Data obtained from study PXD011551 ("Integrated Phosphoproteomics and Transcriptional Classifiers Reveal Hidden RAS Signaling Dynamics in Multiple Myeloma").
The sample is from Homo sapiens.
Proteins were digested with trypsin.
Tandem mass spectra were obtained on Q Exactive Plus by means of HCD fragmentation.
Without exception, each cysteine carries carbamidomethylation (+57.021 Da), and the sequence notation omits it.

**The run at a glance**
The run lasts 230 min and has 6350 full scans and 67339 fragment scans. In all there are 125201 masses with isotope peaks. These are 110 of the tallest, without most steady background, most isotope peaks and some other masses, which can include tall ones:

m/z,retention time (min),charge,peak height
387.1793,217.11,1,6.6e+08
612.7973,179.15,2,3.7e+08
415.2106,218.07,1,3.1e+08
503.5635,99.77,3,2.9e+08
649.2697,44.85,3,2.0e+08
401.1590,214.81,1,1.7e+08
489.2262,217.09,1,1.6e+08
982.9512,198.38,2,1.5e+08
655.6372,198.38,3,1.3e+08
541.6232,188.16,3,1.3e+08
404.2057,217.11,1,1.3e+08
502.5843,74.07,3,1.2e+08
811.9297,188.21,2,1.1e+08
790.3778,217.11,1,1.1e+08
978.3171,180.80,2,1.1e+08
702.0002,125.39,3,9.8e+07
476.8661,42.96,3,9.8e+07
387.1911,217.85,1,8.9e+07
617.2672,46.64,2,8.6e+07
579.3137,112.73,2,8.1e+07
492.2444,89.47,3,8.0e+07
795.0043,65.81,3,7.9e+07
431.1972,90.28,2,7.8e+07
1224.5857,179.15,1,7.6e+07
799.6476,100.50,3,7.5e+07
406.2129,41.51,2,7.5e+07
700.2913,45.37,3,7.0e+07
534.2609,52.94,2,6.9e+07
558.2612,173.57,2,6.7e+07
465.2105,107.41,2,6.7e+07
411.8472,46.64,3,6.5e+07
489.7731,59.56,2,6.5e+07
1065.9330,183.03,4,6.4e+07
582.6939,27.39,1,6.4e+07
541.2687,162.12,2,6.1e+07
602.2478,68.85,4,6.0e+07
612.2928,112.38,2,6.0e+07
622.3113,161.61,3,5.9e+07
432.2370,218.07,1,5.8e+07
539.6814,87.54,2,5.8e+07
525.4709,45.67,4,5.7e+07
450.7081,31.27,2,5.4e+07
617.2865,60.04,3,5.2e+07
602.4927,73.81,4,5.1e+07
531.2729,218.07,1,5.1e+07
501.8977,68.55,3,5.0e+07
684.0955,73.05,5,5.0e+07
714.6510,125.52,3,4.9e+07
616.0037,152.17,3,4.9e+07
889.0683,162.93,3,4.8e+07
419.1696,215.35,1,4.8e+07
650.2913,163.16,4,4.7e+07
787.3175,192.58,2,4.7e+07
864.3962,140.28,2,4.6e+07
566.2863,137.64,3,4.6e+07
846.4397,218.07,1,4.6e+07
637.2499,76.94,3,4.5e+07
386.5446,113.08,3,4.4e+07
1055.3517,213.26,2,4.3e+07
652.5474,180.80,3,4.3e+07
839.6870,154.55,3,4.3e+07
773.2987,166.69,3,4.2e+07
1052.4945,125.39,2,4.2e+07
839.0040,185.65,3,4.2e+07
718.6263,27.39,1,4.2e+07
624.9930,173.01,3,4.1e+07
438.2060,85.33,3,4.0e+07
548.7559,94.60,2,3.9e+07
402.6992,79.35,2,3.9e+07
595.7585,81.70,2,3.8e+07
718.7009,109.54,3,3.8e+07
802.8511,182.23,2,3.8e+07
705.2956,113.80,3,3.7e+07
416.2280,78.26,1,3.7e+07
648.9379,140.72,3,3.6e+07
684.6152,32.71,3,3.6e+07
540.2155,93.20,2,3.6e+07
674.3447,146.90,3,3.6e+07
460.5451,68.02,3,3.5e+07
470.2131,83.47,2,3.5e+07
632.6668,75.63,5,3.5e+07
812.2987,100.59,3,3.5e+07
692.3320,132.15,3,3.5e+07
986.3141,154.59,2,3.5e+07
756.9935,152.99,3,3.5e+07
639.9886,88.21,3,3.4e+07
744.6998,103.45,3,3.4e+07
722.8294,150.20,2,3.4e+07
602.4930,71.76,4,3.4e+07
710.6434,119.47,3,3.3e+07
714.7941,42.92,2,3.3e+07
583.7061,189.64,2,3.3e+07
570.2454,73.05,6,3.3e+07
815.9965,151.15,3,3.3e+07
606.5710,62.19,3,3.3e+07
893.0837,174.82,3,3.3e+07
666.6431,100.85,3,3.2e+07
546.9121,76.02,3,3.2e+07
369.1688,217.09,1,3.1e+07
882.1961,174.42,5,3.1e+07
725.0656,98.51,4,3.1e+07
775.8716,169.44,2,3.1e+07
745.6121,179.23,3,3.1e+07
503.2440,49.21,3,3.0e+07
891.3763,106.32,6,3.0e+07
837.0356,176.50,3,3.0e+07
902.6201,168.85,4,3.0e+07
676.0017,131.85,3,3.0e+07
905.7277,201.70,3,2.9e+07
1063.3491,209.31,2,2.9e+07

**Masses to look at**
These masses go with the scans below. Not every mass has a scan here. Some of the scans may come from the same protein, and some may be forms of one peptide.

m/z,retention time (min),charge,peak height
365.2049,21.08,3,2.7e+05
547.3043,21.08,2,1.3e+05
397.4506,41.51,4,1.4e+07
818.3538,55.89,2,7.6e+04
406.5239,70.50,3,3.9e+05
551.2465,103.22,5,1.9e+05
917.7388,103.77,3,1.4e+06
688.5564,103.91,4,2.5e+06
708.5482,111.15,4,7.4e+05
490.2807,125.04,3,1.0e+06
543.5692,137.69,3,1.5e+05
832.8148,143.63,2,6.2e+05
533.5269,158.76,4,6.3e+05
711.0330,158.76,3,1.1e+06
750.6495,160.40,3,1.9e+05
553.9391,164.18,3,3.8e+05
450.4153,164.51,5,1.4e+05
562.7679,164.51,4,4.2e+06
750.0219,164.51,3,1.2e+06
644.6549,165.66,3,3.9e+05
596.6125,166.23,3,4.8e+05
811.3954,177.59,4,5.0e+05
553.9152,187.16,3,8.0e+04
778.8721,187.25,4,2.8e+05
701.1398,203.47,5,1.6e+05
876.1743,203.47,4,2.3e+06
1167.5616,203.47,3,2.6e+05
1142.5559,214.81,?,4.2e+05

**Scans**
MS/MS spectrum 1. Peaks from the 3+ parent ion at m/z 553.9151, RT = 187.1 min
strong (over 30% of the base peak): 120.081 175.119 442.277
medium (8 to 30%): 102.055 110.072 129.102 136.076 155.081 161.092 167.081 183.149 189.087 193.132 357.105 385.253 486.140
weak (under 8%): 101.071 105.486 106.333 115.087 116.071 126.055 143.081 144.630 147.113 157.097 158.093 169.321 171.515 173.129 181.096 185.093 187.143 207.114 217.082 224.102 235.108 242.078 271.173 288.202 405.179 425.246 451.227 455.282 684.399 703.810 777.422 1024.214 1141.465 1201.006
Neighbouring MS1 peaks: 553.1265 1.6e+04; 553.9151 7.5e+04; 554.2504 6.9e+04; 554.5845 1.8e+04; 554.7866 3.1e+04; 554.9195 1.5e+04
Interpretation: TSFS[+79.9663]VGSDDELGPIR
ID confidence: 0.55
Could also be: TSFSVGS[+79.9663]DDELGPIR 0.40
Marked peaks (first sequence):
442.277,y4
120.081,Imm-F
175.119,y1
189.087,b2
102.055,Imm-E
161.092,a2
129.102,int. VG-CO
385.253,y3
155.081,int. GP
193.132,y3^2+
684.399,y6
405.179,b4-H3PO4
157.097,int. VG
288.202,y2
425.246,y4-NH3
235.108,int. SF
271.173,y2-NH3
158.093,y1-NH3
207.114,int. SF-CO

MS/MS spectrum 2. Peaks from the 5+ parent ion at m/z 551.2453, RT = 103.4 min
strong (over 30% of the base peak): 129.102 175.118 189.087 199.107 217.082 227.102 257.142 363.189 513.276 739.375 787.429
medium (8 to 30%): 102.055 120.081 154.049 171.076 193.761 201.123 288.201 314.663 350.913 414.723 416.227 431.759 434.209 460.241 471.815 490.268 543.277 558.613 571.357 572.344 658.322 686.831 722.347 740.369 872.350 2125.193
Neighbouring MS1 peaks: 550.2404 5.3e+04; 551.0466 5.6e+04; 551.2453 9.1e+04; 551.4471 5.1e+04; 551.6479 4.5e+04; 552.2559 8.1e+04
Interpretation: RREEGPPPPSPDGASS[+79.9663]DAEPEPPSGR with an M+1 precursor
ID confidence: 0.50
Could also be: RREEGPPPPSPDGAS[+79.9663]SDAEPEPPSGR with an M+1 precursor 0.35
Marked peaks (first sequence):
513.276,y5
175.118,y1
257.142,y5^2+
363.189,b6^2+
199.107,int. EP-CO
227.102,int. EP
739.375,y7
543.277,b10-H2O^2+
102.055,Imm-E
314.663,b5^2+
686.831,b13^2+
722.347,b14^2+
416.227,y4
658.322,b12^2+
460.241,b8^2+

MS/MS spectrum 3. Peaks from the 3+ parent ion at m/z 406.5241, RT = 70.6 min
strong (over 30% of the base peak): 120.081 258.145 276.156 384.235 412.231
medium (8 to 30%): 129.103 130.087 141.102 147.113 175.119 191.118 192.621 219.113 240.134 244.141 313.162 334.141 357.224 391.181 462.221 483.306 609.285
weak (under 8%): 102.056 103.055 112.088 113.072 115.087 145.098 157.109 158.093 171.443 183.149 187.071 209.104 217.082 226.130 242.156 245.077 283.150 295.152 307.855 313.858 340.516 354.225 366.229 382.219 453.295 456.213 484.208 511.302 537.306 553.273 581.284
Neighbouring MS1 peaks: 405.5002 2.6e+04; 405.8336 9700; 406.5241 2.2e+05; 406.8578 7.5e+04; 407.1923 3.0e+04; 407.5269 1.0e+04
Interpretation: RSS[+79.9663]VVFADEK
ID confidence: 0.80
Could also be: RS[+79.9663]SVVFADEK 0.20
Marked peaks (first sequence):
120.081,Imm-F
412.231,b4-H3PO4
258.145,y2-H2O
276.156,y2
313.162,b3-H3PO4
129.103,y1-H2O
609.285,p^2+
244.141,b2
462.221,y4
147.113,y1
334.141,int. FAD
391.181,y3
130.087,y1-NH3
219.113,int. FA
191.118,int. FA-CO
226.130,b2-H2O
511.302,b5-H3PO4
112.088,Imm-R-NH3
102.056,Imm-E
217.082,int. DE-CO
187.071,int. AD
245.077,int. DE

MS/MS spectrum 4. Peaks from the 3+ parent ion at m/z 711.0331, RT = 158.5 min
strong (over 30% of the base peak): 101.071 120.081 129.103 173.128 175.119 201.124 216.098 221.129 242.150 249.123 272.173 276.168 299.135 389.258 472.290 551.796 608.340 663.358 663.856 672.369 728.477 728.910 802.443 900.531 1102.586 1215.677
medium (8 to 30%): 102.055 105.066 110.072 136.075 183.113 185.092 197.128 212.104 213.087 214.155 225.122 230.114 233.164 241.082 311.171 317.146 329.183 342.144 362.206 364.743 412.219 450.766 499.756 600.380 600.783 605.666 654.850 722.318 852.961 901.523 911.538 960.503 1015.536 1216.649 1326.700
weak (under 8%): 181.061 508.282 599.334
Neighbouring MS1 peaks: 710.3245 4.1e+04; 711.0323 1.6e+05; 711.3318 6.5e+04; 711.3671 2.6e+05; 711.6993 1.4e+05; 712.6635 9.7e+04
Interpretation: LSQTFLQLSDGDKKT[+79.9663]LTR
ID confidence: 0.95
Marked peaks:
472.290,y4-H3PO4
101.071,Imm-Q
120.081,Imm-F
1102.586,y10-H3PO4
608.340,y11-H3PO4^2+
173.128,a2
249.123,int. TF
242.150,int. LQ
175.119,y1
276.168,y2
551.796,y10-H3PO4^2+
221.129,int. TF-CO
216.098,int. SQ
728.910,y13-H3PO4^2+
672.369,b6-H2O
728.477,y6-H3PO4
900.531,y8-H3PO4
1215.677,y11-H3PO4
802.443,y14-H3PO4^2+
201.124,b2
299.135,int. SQT-H2O
600.380,y5-H3PO4
852.961,y15-H3PO4^2+
450.766,y8-H3PO4^2+
230.114,int. QT
311.171,b3-H2O
212.104,int. QT-H2O
362.206,int. TFL
317.146,int. SQT
499.756,y8^2+
183.113,b2-H2O
214.155,int. LQ-CO
329.183,b3
412.219,b4-H2O
600.783,y10^2+
364.743,y6-H3PO4^2+
508.282,y9-H3PO4^2+

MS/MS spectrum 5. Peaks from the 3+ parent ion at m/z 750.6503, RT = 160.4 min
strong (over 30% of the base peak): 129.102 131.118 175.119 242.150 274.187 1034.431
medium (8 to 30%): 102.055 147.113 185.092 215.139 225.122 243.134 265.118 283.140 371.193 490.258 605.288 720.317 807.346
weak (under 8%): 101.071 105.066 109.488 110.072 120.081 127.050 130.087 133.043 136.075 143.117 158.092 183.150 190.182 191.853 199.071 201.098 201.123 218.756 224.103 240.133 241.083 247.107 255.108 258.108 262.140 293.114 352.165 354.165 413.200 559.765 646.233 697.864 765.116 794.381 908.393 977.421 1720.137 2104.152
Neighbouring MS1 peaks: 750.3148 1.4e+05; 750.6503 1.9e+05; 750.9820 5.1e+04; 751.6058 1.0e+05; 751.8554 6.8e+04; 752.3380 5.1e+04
Interpretation: LQELESCSGLGS[+79.9663]TSDDTDVR with an M+1 precursor
ID confidence: 0.95
Marked peaks:
274.187,y2
242.150,b2
1034.431,y10-H3PO4
175.119,y1
225.122,b2-NH3
371.193,b3
605.288,y5
807.346,y7
720.317,y6
215.139,int. EL-CO
490.258,y4
102.055,Imm-E
243.134,int. EL
354.165,b3-NH3
158.092,y1-NH3
101.071,Imm-Q
908.393,y8
133.043,Imm-C(cam)
258.108,int. QE
977.421,y9-H3PO4

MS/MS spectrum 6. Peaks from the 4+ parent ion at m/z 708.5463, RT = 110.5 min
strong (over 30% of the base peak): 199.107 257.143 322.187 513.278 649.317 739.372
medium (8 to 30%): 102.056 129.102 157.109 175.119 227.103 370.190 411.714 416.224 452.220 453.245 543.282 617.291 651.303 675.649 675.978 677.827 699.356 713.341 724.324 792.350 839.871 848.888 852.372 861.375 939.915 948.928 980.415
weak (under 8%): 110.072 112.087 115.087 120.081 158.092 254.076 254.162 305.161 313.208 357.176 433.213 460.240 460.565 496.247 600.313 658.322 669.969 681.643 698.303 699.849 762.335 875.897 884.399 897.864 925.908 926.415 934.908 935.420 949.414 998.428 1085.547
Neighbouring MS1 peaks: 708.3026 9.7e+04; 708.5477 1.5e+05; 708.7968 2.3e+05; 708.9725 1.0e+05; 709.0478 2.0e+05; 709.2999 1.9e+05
Interpretation: RREEGPPPPS[+79.9663]PDGASS[+79.9663]DAEPEPPSGR
ID confidence: 0.50
Could also be: RREEGPPPPS[+79.9663]PDGAS[+79.9663]SDAEPEPPSGR 0.40
Marked peaks (first sequence):
513.278,y5
257.143,y5^2+
739.372,y7
649.317,b12-H3PO4^2+
199.107,int. EP-CO
227.103,int. EP
416.224,y4
543.282,b10-H3PO4^2+
370.190,y7^2+
102.056,Imm-E
175.119,y1
411.714,b7^2+
713.341,b14-H3PO4^2+
157.109,b2^2+
677.827,b13-H3PO4^2+
313.208,b2
762.335,b14^2+
112.087,Imm-R-NH3
1085.547,b10-H3PO4
496.247,y5-NH3
698.303,b12^2+
158.092,y1-NH3
460.240,b8^2+

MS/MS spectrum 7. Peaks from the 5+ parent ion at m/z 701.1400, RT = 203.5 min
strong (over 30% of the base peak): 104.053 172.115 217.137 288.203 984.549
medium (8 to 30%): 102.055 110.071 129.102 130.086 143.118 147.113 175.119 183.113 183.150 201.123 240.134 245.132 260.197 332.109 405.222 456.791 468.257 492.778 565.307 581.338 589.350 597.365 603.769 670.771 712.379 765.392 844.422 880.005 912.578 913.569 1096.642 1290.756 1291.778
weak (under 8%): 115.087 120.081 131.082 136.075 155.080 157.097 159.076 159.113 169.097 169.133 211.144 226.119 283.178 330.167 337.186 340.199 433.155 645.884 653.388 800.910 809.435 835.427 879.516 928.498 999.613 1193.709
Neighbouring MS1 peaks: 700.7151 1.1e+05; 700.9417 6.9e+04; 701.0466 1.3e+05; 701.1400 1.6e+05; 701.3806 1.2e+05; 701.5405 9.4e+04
Interpretation: unknown

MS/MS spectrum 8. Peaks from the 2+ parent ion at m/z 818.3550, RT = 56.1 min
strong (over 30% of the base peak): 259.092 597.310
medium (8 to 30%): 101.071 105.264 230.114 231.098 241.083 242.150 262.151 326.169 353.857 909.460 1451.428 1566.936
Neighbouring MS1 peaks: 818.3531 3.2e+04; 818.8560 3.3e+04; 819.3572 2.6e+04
Interpretation: EEIQETQT[+79.9663]PTHSR
ID confidence: 0.75
Could also be: EEIQET[+79.9663]QTPTHSR 0.15
Marked peaks (first sequence):
597.310,y5
259.092,b2
231.098,a2
262.151,y2
242.150,int. IQ
101.071,Imm-Q
909.460,y8-H3PO4
241.083,b2-H2O
230.114,int. TQ

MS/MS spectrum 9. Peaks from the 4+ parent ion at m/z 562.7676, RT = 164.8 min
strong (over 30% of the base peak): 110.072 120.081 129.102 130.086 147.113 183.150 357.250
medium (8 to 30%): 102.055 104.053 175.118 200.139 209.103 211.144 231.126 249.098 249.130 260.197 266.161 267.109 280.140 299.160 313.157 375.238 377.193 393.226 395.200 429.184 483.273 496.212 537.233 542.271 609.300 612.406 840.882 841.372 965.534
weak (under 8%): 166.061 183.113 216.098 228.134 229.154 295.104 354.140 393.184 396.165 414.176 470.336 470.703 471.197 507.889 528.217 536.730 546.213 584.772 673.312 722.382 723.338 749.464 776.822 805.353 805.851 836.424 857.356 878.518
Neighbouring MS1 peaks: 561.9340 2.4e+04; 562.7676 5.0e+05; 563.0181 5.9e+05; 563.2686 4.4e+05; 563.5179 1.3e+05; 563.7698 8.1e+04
Interpretation: KHEFMS[+79.9663]DTNLSEHAAIPLK
ID confidence: 0.90
Could also be: KHEFMSDT[+79.9663]NLSEHAAIPLK 0.05
Marked peaks (first sequence):
110.072,Imm-H
357.250,y3
129.102,y1-H2O
147.113,y1
130.086,y1-NH3
120.081,Imm-F
183.150,int. IP-CO
267.109,int. HE
104.053,Imm-M
840.882,b15-H3PO4^2+
260.197,y2
375.238,y7^2+
266.161,b2
200.139,int. NL-CO
429.184,b7-H3PO4^2+
612.406,y6
211.144,int. IP
483.273,y9^2+
377.193,b3-H2O
249.130,b2-NH3
102.055,Imm-E
209.103,int. HA
393.226,int. HAAI
542.271,b4
280.140,int. HAA
965.534,y9
395.200,b3
249.098,int. HE-H2O
805.851,b14-H3PO4^2+ iso1
228.134,int. NL
536.730,b9-H3PO4^2+
354.140,int. SEH
216.098,int. TN
857.356,b7-H3PO4
673.312,b5
396.165,int. HEF-H2O
546.213,b13^3+
414.176,int. HEF
749.464,y7
470.336,y4
805.353,b14-H3PO4^2+
878.518,y8

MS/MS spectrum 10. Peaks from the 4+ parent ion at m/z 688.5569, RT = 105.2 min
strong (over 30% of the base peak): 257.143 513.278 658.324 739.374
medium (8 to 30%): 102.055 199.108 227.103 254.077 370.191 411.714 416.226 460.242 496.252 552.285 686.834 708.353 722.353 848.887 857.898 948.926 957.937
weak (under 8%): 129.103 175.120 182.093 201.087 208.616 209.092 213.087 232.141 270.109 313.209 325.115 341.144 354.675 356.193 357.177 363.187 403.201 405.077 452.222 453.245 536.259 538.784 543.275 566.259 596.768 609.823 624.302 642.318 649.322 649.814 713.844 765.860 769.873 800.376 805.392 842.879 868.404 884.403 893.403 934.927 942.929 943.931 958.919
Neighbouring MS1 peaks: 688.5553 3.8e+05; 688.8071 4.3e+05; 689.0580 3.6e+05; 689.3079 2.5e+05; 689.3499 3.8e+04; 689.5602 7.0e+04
Interpretation: RREEGPPPPSPDGASS[+79.9663]DAEPEPPSGR
ID confidence: 0.70
Could also be: RREEGPPPPSPDGAS[+79.9663]SDAEPEPPSGR 0.30
Marked peaks (first sequence):
513.278,y5
739.374,y7
257.143,y5^2+
658.324,b12^2+
722.353,b14^2+
416.226,y4
552.285,b10^2+
686.834,b13^2+
199.108,int. EP-CO
227.103,int. EP
857.898,b17-H3PO4^2+
102.055,Imm-E
957.937,b19-H3PO4^2+
370.191,y7^2+
411.714,b7^2+
496.252,y5-NH3
460.242,b8^2+
175.120,y1
543.275,b10-H2O^2+
800.376,b16-H3PO4^2+
313.209,b2
270.109,int. PDG
363.187,b6^2+
201.087,int. AE
805.392,b7-NH3
208.616,y4^2+
713.844,b14-NH3^2+
403.201,b7-NH3^2+
649.814,b12-NH3^2+
341.144,int. PDGA
649.322,b12-H2O^2+
209.092,int. EP-H2O
232.141,y2
354.675,b6-NH3^2+
642.318,y6
213.087,int. PD
893.403,b18-H3PO4^2+
765.860,b15^2+

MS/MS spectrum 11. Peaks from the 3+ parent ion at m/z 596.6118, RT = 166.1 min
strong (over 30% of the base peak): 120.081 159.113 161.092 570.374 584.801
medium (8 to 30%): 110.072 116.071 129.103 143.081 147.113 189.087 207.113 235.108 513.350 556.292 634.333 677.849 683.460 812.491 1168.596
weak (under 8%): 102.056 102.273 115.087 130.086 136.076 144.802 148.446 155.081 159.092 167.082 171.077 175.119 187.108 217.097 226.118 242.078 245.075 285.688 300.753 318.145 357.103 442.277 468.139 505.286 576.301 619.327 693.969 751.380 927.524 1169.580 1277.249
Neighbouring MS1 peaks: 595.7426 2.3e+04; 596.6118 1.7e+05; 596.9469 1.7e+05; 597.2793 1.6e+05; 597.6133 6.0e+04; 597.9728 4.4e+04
Interpretation: TSFSVGS[+79.9663]DDELGPIRK
ID confidence: 0.99
Marked peaks:
120.081,Imm-F
570.374,y5
161.092,a2
584.801,y11-H3PO4^2+
159.113,int. SV-CO
207.113,int. SF-CO
1168.596,y11-H3PO4
189.087,b2
129.103,y1-H2O
683.460,y6
634.333,y12-H3PO4^2+
235.108,int. SF
513.350,y4
677.849,y13-H3PO4^2+
147.113,y1
812.491,y7
556.292,y10-H3PO4^2+
187.108,int. SV
927.524,y8
155.081,int. GP
102.056,Imm-E
751.380,y14-H3PO4^2+
171.077,b2-H2O
130.086,y1-NH3
245.075,int. DE
285.688,y5^2+
318.145,b3-H2O
217.097,int. SF-H2O

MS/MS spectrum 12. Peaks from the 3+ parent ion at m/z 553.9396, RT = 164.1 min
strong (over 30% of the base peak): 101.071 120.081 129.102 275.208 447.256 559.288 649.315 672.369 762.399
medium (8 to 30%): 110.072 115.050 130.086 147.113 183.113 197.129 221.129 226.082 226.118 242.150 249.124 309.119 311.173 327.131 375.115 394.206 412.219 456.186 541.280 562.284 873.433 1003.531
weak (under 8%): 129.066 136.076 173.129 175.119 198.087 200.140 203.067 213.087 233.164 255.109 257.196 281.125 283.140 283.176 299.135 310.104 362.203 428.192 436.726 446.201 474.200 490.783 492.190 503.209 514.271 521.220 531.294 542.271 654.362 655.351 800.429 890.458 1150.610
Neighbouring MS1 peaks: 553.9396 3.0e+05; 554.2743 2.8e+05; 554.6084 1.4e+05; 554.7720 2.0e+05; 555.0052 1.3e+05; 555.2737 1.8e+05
Interpretation: LS[+79.9663]QTFLQLSDGDKK
ID confidence: 0.98
Marked peaks:
129.102,y1-H2O
649.315,y6
275.208,y2
559.288,b5-H3PO4
101.071,Imm-Q
762.399,y7
120.081,Imm-F
447.256,y4
672.369,b6-H3PO4
873.433,y8-NH3
562.284,y5
147.113,y1
130.086,y1-NH3
412.219,b4-H3PO4
249.124,int. TF
311.173,b3-H3PO4
375.115,int. SDGD
221.129,int. TF-CO
242.150,int. LQ
183.113,b2-H3PO4
203.067,int. SD
257.196,y2-H2O
436.726,y8-H2O^2+
800.429,b7-H3PO4
890.458,y8
1150.610,y10
492.190,b4-H2O

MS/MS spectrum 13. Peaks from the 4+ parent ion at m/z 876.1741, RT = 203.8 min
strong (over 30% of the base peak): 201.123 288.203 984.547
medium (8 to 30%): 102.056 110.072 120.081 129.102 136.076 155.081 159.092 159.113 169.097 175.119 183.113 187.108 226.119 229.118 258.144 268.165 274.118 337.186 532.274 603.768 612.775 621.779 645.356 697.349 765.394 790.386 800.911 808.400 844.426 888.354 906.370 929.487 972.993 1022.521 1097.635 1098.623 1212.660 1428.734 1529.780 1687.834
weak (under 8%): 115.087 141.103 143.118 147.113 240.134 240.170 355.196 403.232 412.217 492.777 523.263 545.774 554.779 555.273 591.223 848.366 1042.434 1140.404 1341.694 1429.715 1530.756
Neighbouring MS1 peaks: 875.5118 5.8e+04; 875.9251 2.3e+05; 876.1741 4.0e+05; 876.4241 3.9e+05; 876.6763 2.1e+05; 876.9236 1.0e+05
Interpretation: EVS[+79.9663]SRPST[+79.9663]PGLSVVSGISATSEDIPNKIEDLR with an M+1 precursor
ID confidence: 0.20
Could also be: EVSSRPS[+79.9663]T[+79.9663]PGLSVVSGISATSEDIPNKIEDLR with an M+1 precursor 0.20; EVSS[+79.9663]RPST[+79.9663]PGLSVVSGISATSEDIPNKIEDLR with an M+1 precursor 0.20; EVS[+79.9663]SRPS[+79.9663]TPGLSVVSGISATSEDIPNKIEDLR with an M+1 precursor 0.10
Marked peaks (first sequence):
288.203,y2
984.547,y8
201.123,a2
187.108,int. SV
159.113,int. SV-CO
1097.635,y9
972.993,y18^2+
844.426,y15^2+
1428.734,y12
175.119,y1
645.356,y5
155.081,int. PG
532.274,y4
102.056,a1
929.487,y17^2+
765.394,y13^2+
258.144,int. GLS
1529.780,y13
1212.660,y10
229.118,b2
1022.521,y19^2+
268.165,int. PGL
906.370,b8-H3PO4
697.349,int. PNKIED
800.911,y14^2+
169.097,int. SV-H2O
1687.834,y15
403.232,y3
240.134,int. GLS-H2O
1140.404,b10-H2O
492.777,y8^2+
1341.694,y11
355.196,int. PGLS

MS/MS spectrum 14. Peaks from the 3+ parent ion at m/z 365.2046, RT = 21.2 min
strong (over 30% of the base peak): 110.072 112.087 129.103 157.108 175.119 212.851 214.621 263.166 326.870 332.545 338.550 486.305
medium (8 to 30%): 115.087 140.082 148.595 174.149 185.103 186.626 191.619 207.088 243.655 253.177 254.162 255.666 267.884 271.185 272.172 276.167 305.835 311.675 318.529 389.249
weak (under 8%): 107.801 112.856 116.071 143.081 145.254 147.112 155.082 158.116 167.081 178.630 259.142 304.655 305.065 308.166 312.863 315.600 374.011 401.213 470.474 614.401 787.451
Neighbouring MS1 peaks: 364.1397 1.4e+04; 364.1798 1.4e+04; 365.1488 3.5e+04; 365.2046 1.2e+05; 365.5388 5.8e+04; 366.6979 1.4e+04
Interpretation: RRS[+79.9663]KPLTR
ID confidence: 0.99
Marked peaks:
332.545,p-H3PO4^3+
486.305,y4
175.119,y1
157.108,b2^2+
112.087,Imm-R-NH3
255.666,b4-H3PO4^2+
389.249,y3
191.619,b3-H3PO4^2+
243.655,y4^2+
148.595,b2-NH3^2+
276.167,y2
401.213,b6-NH3^2+
614.401,y5
259.142,y2-NH3
304.655,b4^2+

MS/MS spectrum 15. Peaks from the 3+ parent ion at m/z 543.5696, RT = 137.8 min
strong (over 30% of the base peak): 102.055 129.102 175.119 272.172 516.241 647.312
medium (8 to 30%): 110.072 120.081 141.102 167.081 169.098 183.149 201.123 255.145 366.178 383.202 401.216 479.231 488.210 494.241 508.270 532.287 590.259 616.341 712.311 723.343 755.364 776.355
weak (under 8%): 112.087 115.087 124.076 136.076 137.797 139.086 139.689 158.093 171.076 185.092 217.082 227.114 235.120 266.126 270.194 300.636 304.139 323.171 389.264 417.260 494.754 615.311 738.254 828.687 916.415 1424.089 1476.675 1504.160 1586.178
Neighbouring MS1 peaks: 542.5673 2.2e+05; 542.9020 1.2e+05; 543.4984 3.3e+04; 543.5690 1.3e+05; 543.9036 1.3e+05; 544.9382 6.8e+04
Interpretation: RLFDDEAS[+79.9663]VDEPR
ID confidence: 0.99
Marked peaks:
272.172,y2
647.312,b5
516.241,y4
102.055,Imm-E
175.119,y1
532.287,b4
776.355,b6
401.216,y3
255.145,y2-NH3
755.364,y7-H3PO4
120.081,Imm-F
383.202,y3-H2O
389.264,a3
270.194,b2
417.260,b3
916.415,b8-H3PO4
158.093,y1-NH3
112.087,Imm-R-NH3
615.311,y5

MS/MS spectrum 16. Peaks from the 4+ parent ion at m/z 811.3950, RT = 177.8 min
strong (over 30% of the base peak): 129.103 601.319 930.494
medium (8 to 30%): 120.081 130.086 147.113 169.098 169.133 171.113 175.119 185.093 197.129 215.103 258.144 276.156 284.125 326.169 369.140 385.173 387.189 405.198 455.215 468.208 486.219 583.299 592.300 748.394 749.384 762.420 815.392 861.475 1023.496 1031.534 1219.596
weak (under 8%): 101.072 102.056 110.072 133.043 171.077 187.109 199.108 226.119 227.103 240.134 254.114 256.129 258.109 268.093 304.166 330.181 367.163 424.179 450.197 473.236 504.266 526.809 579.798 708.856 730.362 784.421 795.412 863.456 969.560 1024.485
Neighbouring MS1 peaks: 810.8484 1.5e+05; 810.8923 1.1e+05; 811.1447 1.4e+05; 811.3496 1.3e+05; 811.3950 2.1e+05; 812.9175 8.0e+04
Interpretation: KVSGTLDTPEKTVDSQGPT[+79.9663]PVCTPTFLER with an M+2 precursor
ID confidence: 0.30
Could also be: KVSGTLDT[+79.9663]PEKTVDSQGPTPVCTPTFLER with an M+2 precursor 0.15; KVSGTLDTPEKTVDS[+79.9663]QGPTPVCTPTFLER with an M+2 precursor 0.05
Marked peaks (first sequence):
1023.496,y8
762.420,y6
175.119,y1
120.081,Imm-F
1219.596,y10
863.456,y7
102.056,Imm-E
304.166,y2
101.072,Imm-Q
133.043,Imm-C(cam)
784.421,b8-H2O

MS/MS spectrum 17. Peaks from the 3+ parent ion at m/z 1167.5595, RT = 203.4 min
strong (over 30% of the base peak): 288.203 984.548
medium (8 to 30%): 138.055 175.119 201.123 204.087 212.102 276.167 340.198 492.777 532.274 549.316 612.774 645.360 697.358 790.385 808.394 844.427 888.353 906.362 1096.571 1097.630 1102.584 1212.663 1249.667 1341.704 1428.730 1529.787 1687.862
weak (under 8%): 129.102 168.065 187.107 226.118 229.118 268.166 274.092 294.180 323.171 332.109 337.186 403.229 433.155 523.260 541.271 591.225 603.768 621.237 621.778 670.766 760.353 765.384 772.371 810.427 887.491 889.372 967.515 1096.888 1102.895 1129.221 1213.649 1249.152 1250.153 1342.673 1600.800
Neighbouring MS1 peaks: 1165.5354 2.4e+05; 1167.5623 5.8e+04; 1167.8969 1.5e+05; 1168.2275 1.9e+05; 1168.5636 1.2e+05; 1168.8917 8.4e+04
Interpretation: EVS[+79.9663]SRPST[+79.9663]PGLSVVSGISATSEDIPNKIEDLR
ID confidence: 0.35
Could also be: EVSS[+79.9663]RPST[+79.9663]PGLSVVSGISATSEDIPNKIEDLR 0.20; EVS[+79.9663]SRPS[+79.9663]TPGLSVVSGISATSEDIPNKIEDLR 0.10; EVSS[+79.9663]RPS[+79.9663]TPGLSVVSGISATSEDIPNKIEDLR 0.05
Marked peaks (first sequence):
288.203,y2
984.548,y8
175.119,y1
1097.630,y9
492.777,y8^2+
645.360,y5
532.274,y4
1212.663,y10
1529.787,y13
1687.862,y15
201.123,a2
1428.730,y12
549.316,y9^2+
340.198,int. PNK
212.102,int. PN
1341.704,y11
844.427,y15^2+
906.362,b8-H3PO4
541.271,b5-H3PO4
1600.800,y14
187.107,int. SV
332.109,int. SED
1249.152,y24^2+
268.166,int. PGL
621.237,b5-H2O
887.491,y7
765.384,y13^2+
433.155,int. TSED
229.118,b2
403.229,y3
670.766,b12-H2O^2+
967.515,y8-NH3

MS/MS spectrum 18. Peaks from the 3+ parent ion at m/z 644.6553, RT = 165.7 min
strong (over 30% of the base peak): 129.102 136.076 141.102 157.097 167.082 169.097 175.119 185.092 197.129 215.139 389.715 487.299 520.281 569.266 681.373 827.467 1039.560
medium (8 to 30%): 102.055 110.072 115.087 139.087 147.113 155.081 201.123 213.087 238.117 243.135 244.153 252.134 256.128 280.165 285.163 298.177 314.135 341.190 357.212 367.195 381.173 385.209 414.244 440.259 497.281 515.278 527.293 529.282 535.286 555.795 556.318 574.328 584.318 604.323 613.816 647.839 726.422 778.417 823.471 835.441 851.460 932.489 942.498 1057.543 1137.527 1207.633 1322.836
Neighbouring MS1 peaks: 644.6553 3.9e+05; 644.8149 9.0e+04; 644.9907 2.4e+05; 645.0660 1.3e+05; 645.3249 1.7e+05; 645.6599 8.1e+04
Interpretation: no peptide assigned

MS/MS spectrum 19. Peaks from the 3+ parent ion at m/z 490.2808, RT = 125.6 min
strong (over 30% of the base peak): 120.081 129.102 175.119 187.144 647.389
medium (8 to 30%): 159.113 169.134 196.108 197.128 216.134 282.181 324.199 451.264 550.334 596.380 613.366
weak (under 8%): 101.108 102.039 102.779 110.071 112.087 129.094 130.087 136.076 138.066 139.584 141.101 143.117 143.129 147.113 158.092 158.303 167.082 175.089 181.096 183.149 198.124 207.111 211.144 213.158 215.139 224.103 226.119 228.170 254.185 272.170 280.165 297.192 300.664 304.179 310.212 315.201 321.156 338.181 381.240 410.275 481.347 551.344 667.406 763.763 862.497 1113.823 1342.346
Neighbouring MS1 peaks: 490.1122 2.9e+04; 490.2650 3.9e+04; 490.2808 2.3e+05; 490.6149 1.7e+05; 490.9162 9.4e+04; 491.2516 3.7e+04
Interpretation: KVSIVS[+79.9663]KPVLYR
ID confidence: 0.90
Could also be: KVS[+79.9663]IVSKPVLYR 0.10
Marked peaks (first sequence):
647.389,y5
175.119,y1
451.264,y3
550.334,y4
324.199,y5^2+
596.380,b6-H3PO4
136.076,Imm-Y
321.156,y2-NH3
338.181,y2
228.170,b2
297.192,b3-H2O
315.201,b3
310.212,int. PVL
211.144,b2-NH3
112.087,Imm-R-NH3
410.275,b4-H2O
101.108,a1
158.092,y1-NH3

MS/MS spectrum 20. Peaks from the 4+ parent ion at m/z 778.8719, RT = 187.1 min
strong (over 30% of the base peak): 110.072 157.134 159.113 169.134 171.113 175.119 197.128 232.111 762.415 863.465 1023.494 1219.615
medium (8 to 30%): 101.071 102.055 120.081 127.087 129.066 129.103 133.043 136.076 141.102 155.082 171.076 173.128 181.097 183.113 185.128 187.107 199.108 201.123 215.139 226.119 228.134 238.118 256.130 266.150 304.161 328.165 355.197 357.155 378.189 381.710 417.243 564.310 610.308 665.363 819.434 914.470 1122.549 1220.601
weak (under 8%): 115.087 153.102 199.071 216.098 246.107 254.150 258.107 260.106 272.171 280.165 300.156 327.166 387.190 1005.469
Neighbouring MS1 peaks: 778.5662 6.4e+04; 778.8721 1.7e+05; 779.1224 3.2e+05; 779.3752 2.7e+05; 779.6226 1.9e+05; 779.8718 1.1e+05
Interpretation: VSGTLDT[+79.9663]PEKTVDSQGPTPVCTPTFLER
ID confidence: 0.45
Could also be: VSGTLDTPEKTVDS[+79.9663]QGPTPVCTPTFLER 0.15; VSGTLDTPEKTVDSQGPT[+79.9663]PVCTPTFLER 0.10; VSGTLDTPEKT[+79.9663]VDSQGPTPVCTPTFLER 0.10
Marked peaks (first sequence):
762.415,y6
169.134,int. PV-CO
1023.494,y8
175.119,y1
171.113,int. PT-CO
1219.615,y10
863.465,y7
232.111,int. VC-CO
197.128,int. PV
159.113,a2
199.108,int. PT
133.043,Imm-C(cam)
187.107,b2
665.363,y5
155.082,int. GP
381.710,y6^2+
256.130,int. GPT
1122.549,y9
102.055,Imm-E
226.119,b3-H2O
181.097,int. PT-H2O
215.139,int. TL
564.310,y4
238.118,int. GPT-H2O
120.081,Imm-F
127.087,int. GP-CO
101.071,Imm-Q
201.123,int. TV
610.308,y10^2+
173.128,int. TV-CO
304.161,y2
355.197,int. PEK
183.113,int. TV-H2O
417.243,y3
216.098,int. SQ
1005.469,y8-H2O
327.166,b4-H2O
260.106,int. VC
246.107,int. SGT
300.156,int. TPT
387.190,int. GTLD

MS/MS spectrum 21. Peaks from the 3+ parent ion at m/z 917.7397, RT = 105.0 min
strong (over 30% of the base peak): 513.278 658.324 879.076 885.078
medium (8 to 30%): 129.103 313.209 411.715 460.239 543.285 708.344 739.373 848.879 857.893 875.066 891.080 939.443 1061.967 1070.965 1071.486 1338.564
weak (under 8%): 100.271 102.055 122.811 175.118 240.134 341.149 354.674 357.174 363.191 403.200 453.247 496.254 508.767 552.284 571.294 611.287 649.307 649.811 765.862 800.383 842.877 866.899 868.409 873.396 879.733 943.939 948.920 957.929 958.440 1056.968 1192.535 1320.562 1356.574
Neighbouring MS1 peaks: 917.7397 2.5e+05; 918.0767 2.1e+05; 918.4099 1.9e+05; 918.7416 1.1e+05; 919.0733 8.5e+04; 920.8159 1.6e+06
Interpretation: RREEGPPPPSPDGASS[+79.9663]DAEPEPPSGR
ID confidence: 0.85
Could also be: RREEGPPPPSPDGAS[+79.9663]SDAEPEPPSGR 0.15
Marked peaks (first sequence):
658.324,b12^2+
513.278,y5
885.078,p-H3PO4^3+
739.373,y7
939.443,y9
460.239,b8^2+
411.715,b7^2+
857.893,b17-H3PO4^2+
708.344,b6-NH3
313.209,b2
543.285,b10-H2O^2+
649.811,b12-NH3^2+
958.440,b19-H3PO4^2+ iso1
552.284,b10^2+
611.287,b5-NH3
354.674,b6-NH3^2+
403.200,b7-NH3^2+
496.254,y5-NH3
571.294,b4
175.118,y1
102.055,Imm-E
508.767,b9^2+
765.862,b15^2+
868.409,y8
957.929,b19-H3PO4^2+
800.383,b16-H3PO4^2+
363.191,b6^2+

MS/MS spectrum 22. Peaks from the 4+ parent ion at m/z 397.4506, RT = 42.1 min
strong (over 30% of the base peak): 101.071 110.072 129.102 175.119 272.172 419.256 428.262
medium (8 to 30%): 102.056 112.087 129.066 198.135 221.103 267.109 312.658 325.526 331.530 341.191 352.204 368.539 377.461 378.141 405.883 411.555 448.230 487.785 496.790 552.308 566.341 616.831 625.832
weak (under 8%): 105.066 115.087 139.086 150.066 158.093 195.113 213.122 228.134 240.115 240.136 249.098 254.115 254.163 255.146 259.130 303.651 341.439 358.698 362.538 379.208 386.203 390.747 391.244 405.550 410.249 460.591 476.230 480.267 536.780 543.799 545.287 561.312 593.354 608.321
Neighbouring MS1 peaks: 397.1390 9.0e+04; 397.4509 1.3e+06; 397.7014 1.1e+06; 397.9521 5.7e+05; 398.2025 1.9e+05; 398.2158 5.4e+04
Interpretation: GAKEEHGGLIRS[+79.9663]PR
ID confidence: 0.99
Marked peaks:
272.172,y2
110.072,Imm-H
101.071,a2
419.256,y8-H3PO4^2+
175.119,y1
129.066,b2
616.831,y11-H3PO4^2+
487.785,y9-H3PO4^2+
112.087,Imm-R-NH3
341.191,y3-H3PO4
267.109,int. EH
552.308,y10-H3PO4^2+
102.056,Imm-E
158.093,y1-NH3
249.098,int. EH-H2O
386.203,b4
228.134,int. GGL
390.747,y7-H3PO4^2+
254.163,y2-H2O
240.136,b3-NH3
255.146,y2-NH3

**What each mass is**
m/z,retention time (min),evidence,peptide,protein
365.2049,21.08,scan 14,RRS[+79.9663]KPLTR,U2AF2
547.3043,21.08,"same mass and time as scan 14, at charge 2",RRS[+79.9663]KPLTR,U2AF2
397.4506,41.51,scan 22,GAKEEHGGLIRS[+79.9663]PR,U2AF2
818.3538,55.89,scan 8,EEIQETQT[+79.9663]PTHSR (site uncertain),NIFK
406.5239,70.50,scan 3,RSS[+79.9663]VVFADEK (site uncertain),DOCK2
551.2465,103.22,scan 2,RREEGPPPPSPDGASS[+79.9663]DAEPEPPSGR with an M+1 precursor (site uncertain),SMC4
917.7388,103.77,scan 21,RREEGPPPPSPDGASS[+79.9663]DAEPEPPSGR (site uncertain),SMC4
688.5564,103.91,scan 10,RREEGPPPPSPDGASS[+79.9663]DAEPEPPSGR (site uncertain),SMC4
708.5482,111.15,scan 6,RREEGPPPPS[+79.9663]PDGASS[+79.9663]DAEPEPPSGR (site uncertain),SMC4
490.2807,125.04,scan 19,KVSIVS[+79.9663]KPVLYR (site uncertain),ARHGAP35
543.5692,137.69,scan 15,RLFDDEAS[+79.9663]VDEPR,PATJ
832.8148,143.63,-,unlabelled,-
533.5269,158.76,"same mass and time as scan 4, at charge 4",LSQTFLQLSDGDKKT[+79.9663]LTR,DOCK2
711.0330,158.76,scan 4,LSQTFLQLSDGDKKT[+79.9663]LTR,DOCK2
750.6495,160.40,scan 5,LQELESCSGLGS[+79.9663]TSDDTDVR with an M+1 precursor,GAPVD1
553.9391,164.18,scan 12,LS[+79.9663]QTFLQLSDGDKK,DOCK2
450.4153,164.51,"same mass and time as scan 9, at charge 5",KHEFMS[+79.9663]DTNLSEHAAIPLK (site uncertain),DOCK2
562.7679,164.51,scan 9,KHEFMS[+79.9663]DTNLSEHAAIPLK (site uncertain),DOCK2
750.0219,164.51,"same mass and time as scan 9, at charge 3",KHEFMS[+79.9663]DTNLSEHAAIPLK (site uncertain),DOCK2
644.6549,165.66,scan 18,unlabelled,-
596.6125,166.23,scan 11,TSFSVGS[+79.9663]DDELGPIRK,ARHGAP35
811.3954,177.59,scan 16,KVSGTLDTPEKTVDSQGPT[+79.9663]PVCTPTFLER with an M+2 precursor (only a guess),"NIFK, if the peptide is right"
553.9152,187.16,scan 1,TSFS[+79.9663]VGSDDELGPIR (site uncertain),ARHGAP35
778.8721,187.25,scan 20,VSGTLDT[+79.9663]PEKTVDSQGPTPVCTPTFLER (only a guess),"NIFK, if the peptide is right"
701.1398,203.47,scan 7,unlabelled,-
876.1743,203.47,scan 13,EVS[+79.9663]SRPST[+79.9663]PGLSVVSGISATSEDIPNKIEDLR with an M+1 precursor (only a guess),"GAPVD1, if the peptide is right"
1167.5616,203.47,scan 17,EVS[+79.9663]SRPST[+79.9663]PGLSVVSGISATSEDIPNKIEDLR (only a guess),"GAPVD1, if the peptide is right"
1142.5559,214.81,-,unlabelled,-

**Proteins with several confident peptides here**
- Scans 1, 11 and 19: 3 peptides of Rho GTPase-activating protein 35 (ARHGAP35, Q9NRY4). These scans cover residues 1148-1159 and 1173-1188 of its 1499 residues.
- Scans 3, 4, 9 and 12: 4 peptides of Dedicator of cytokinesis protein 2 (DOCK2, Q92608). These scans cover residues 1704-1713, 1726-1744 and 1783-1800 of its 1830 residues.
- Scans 14 and 22: 2 peptides of Splicing factor U2AF 65 kDa subunit (U2AF2, P26368). These scans cover residues 60-81 of its 475 residues.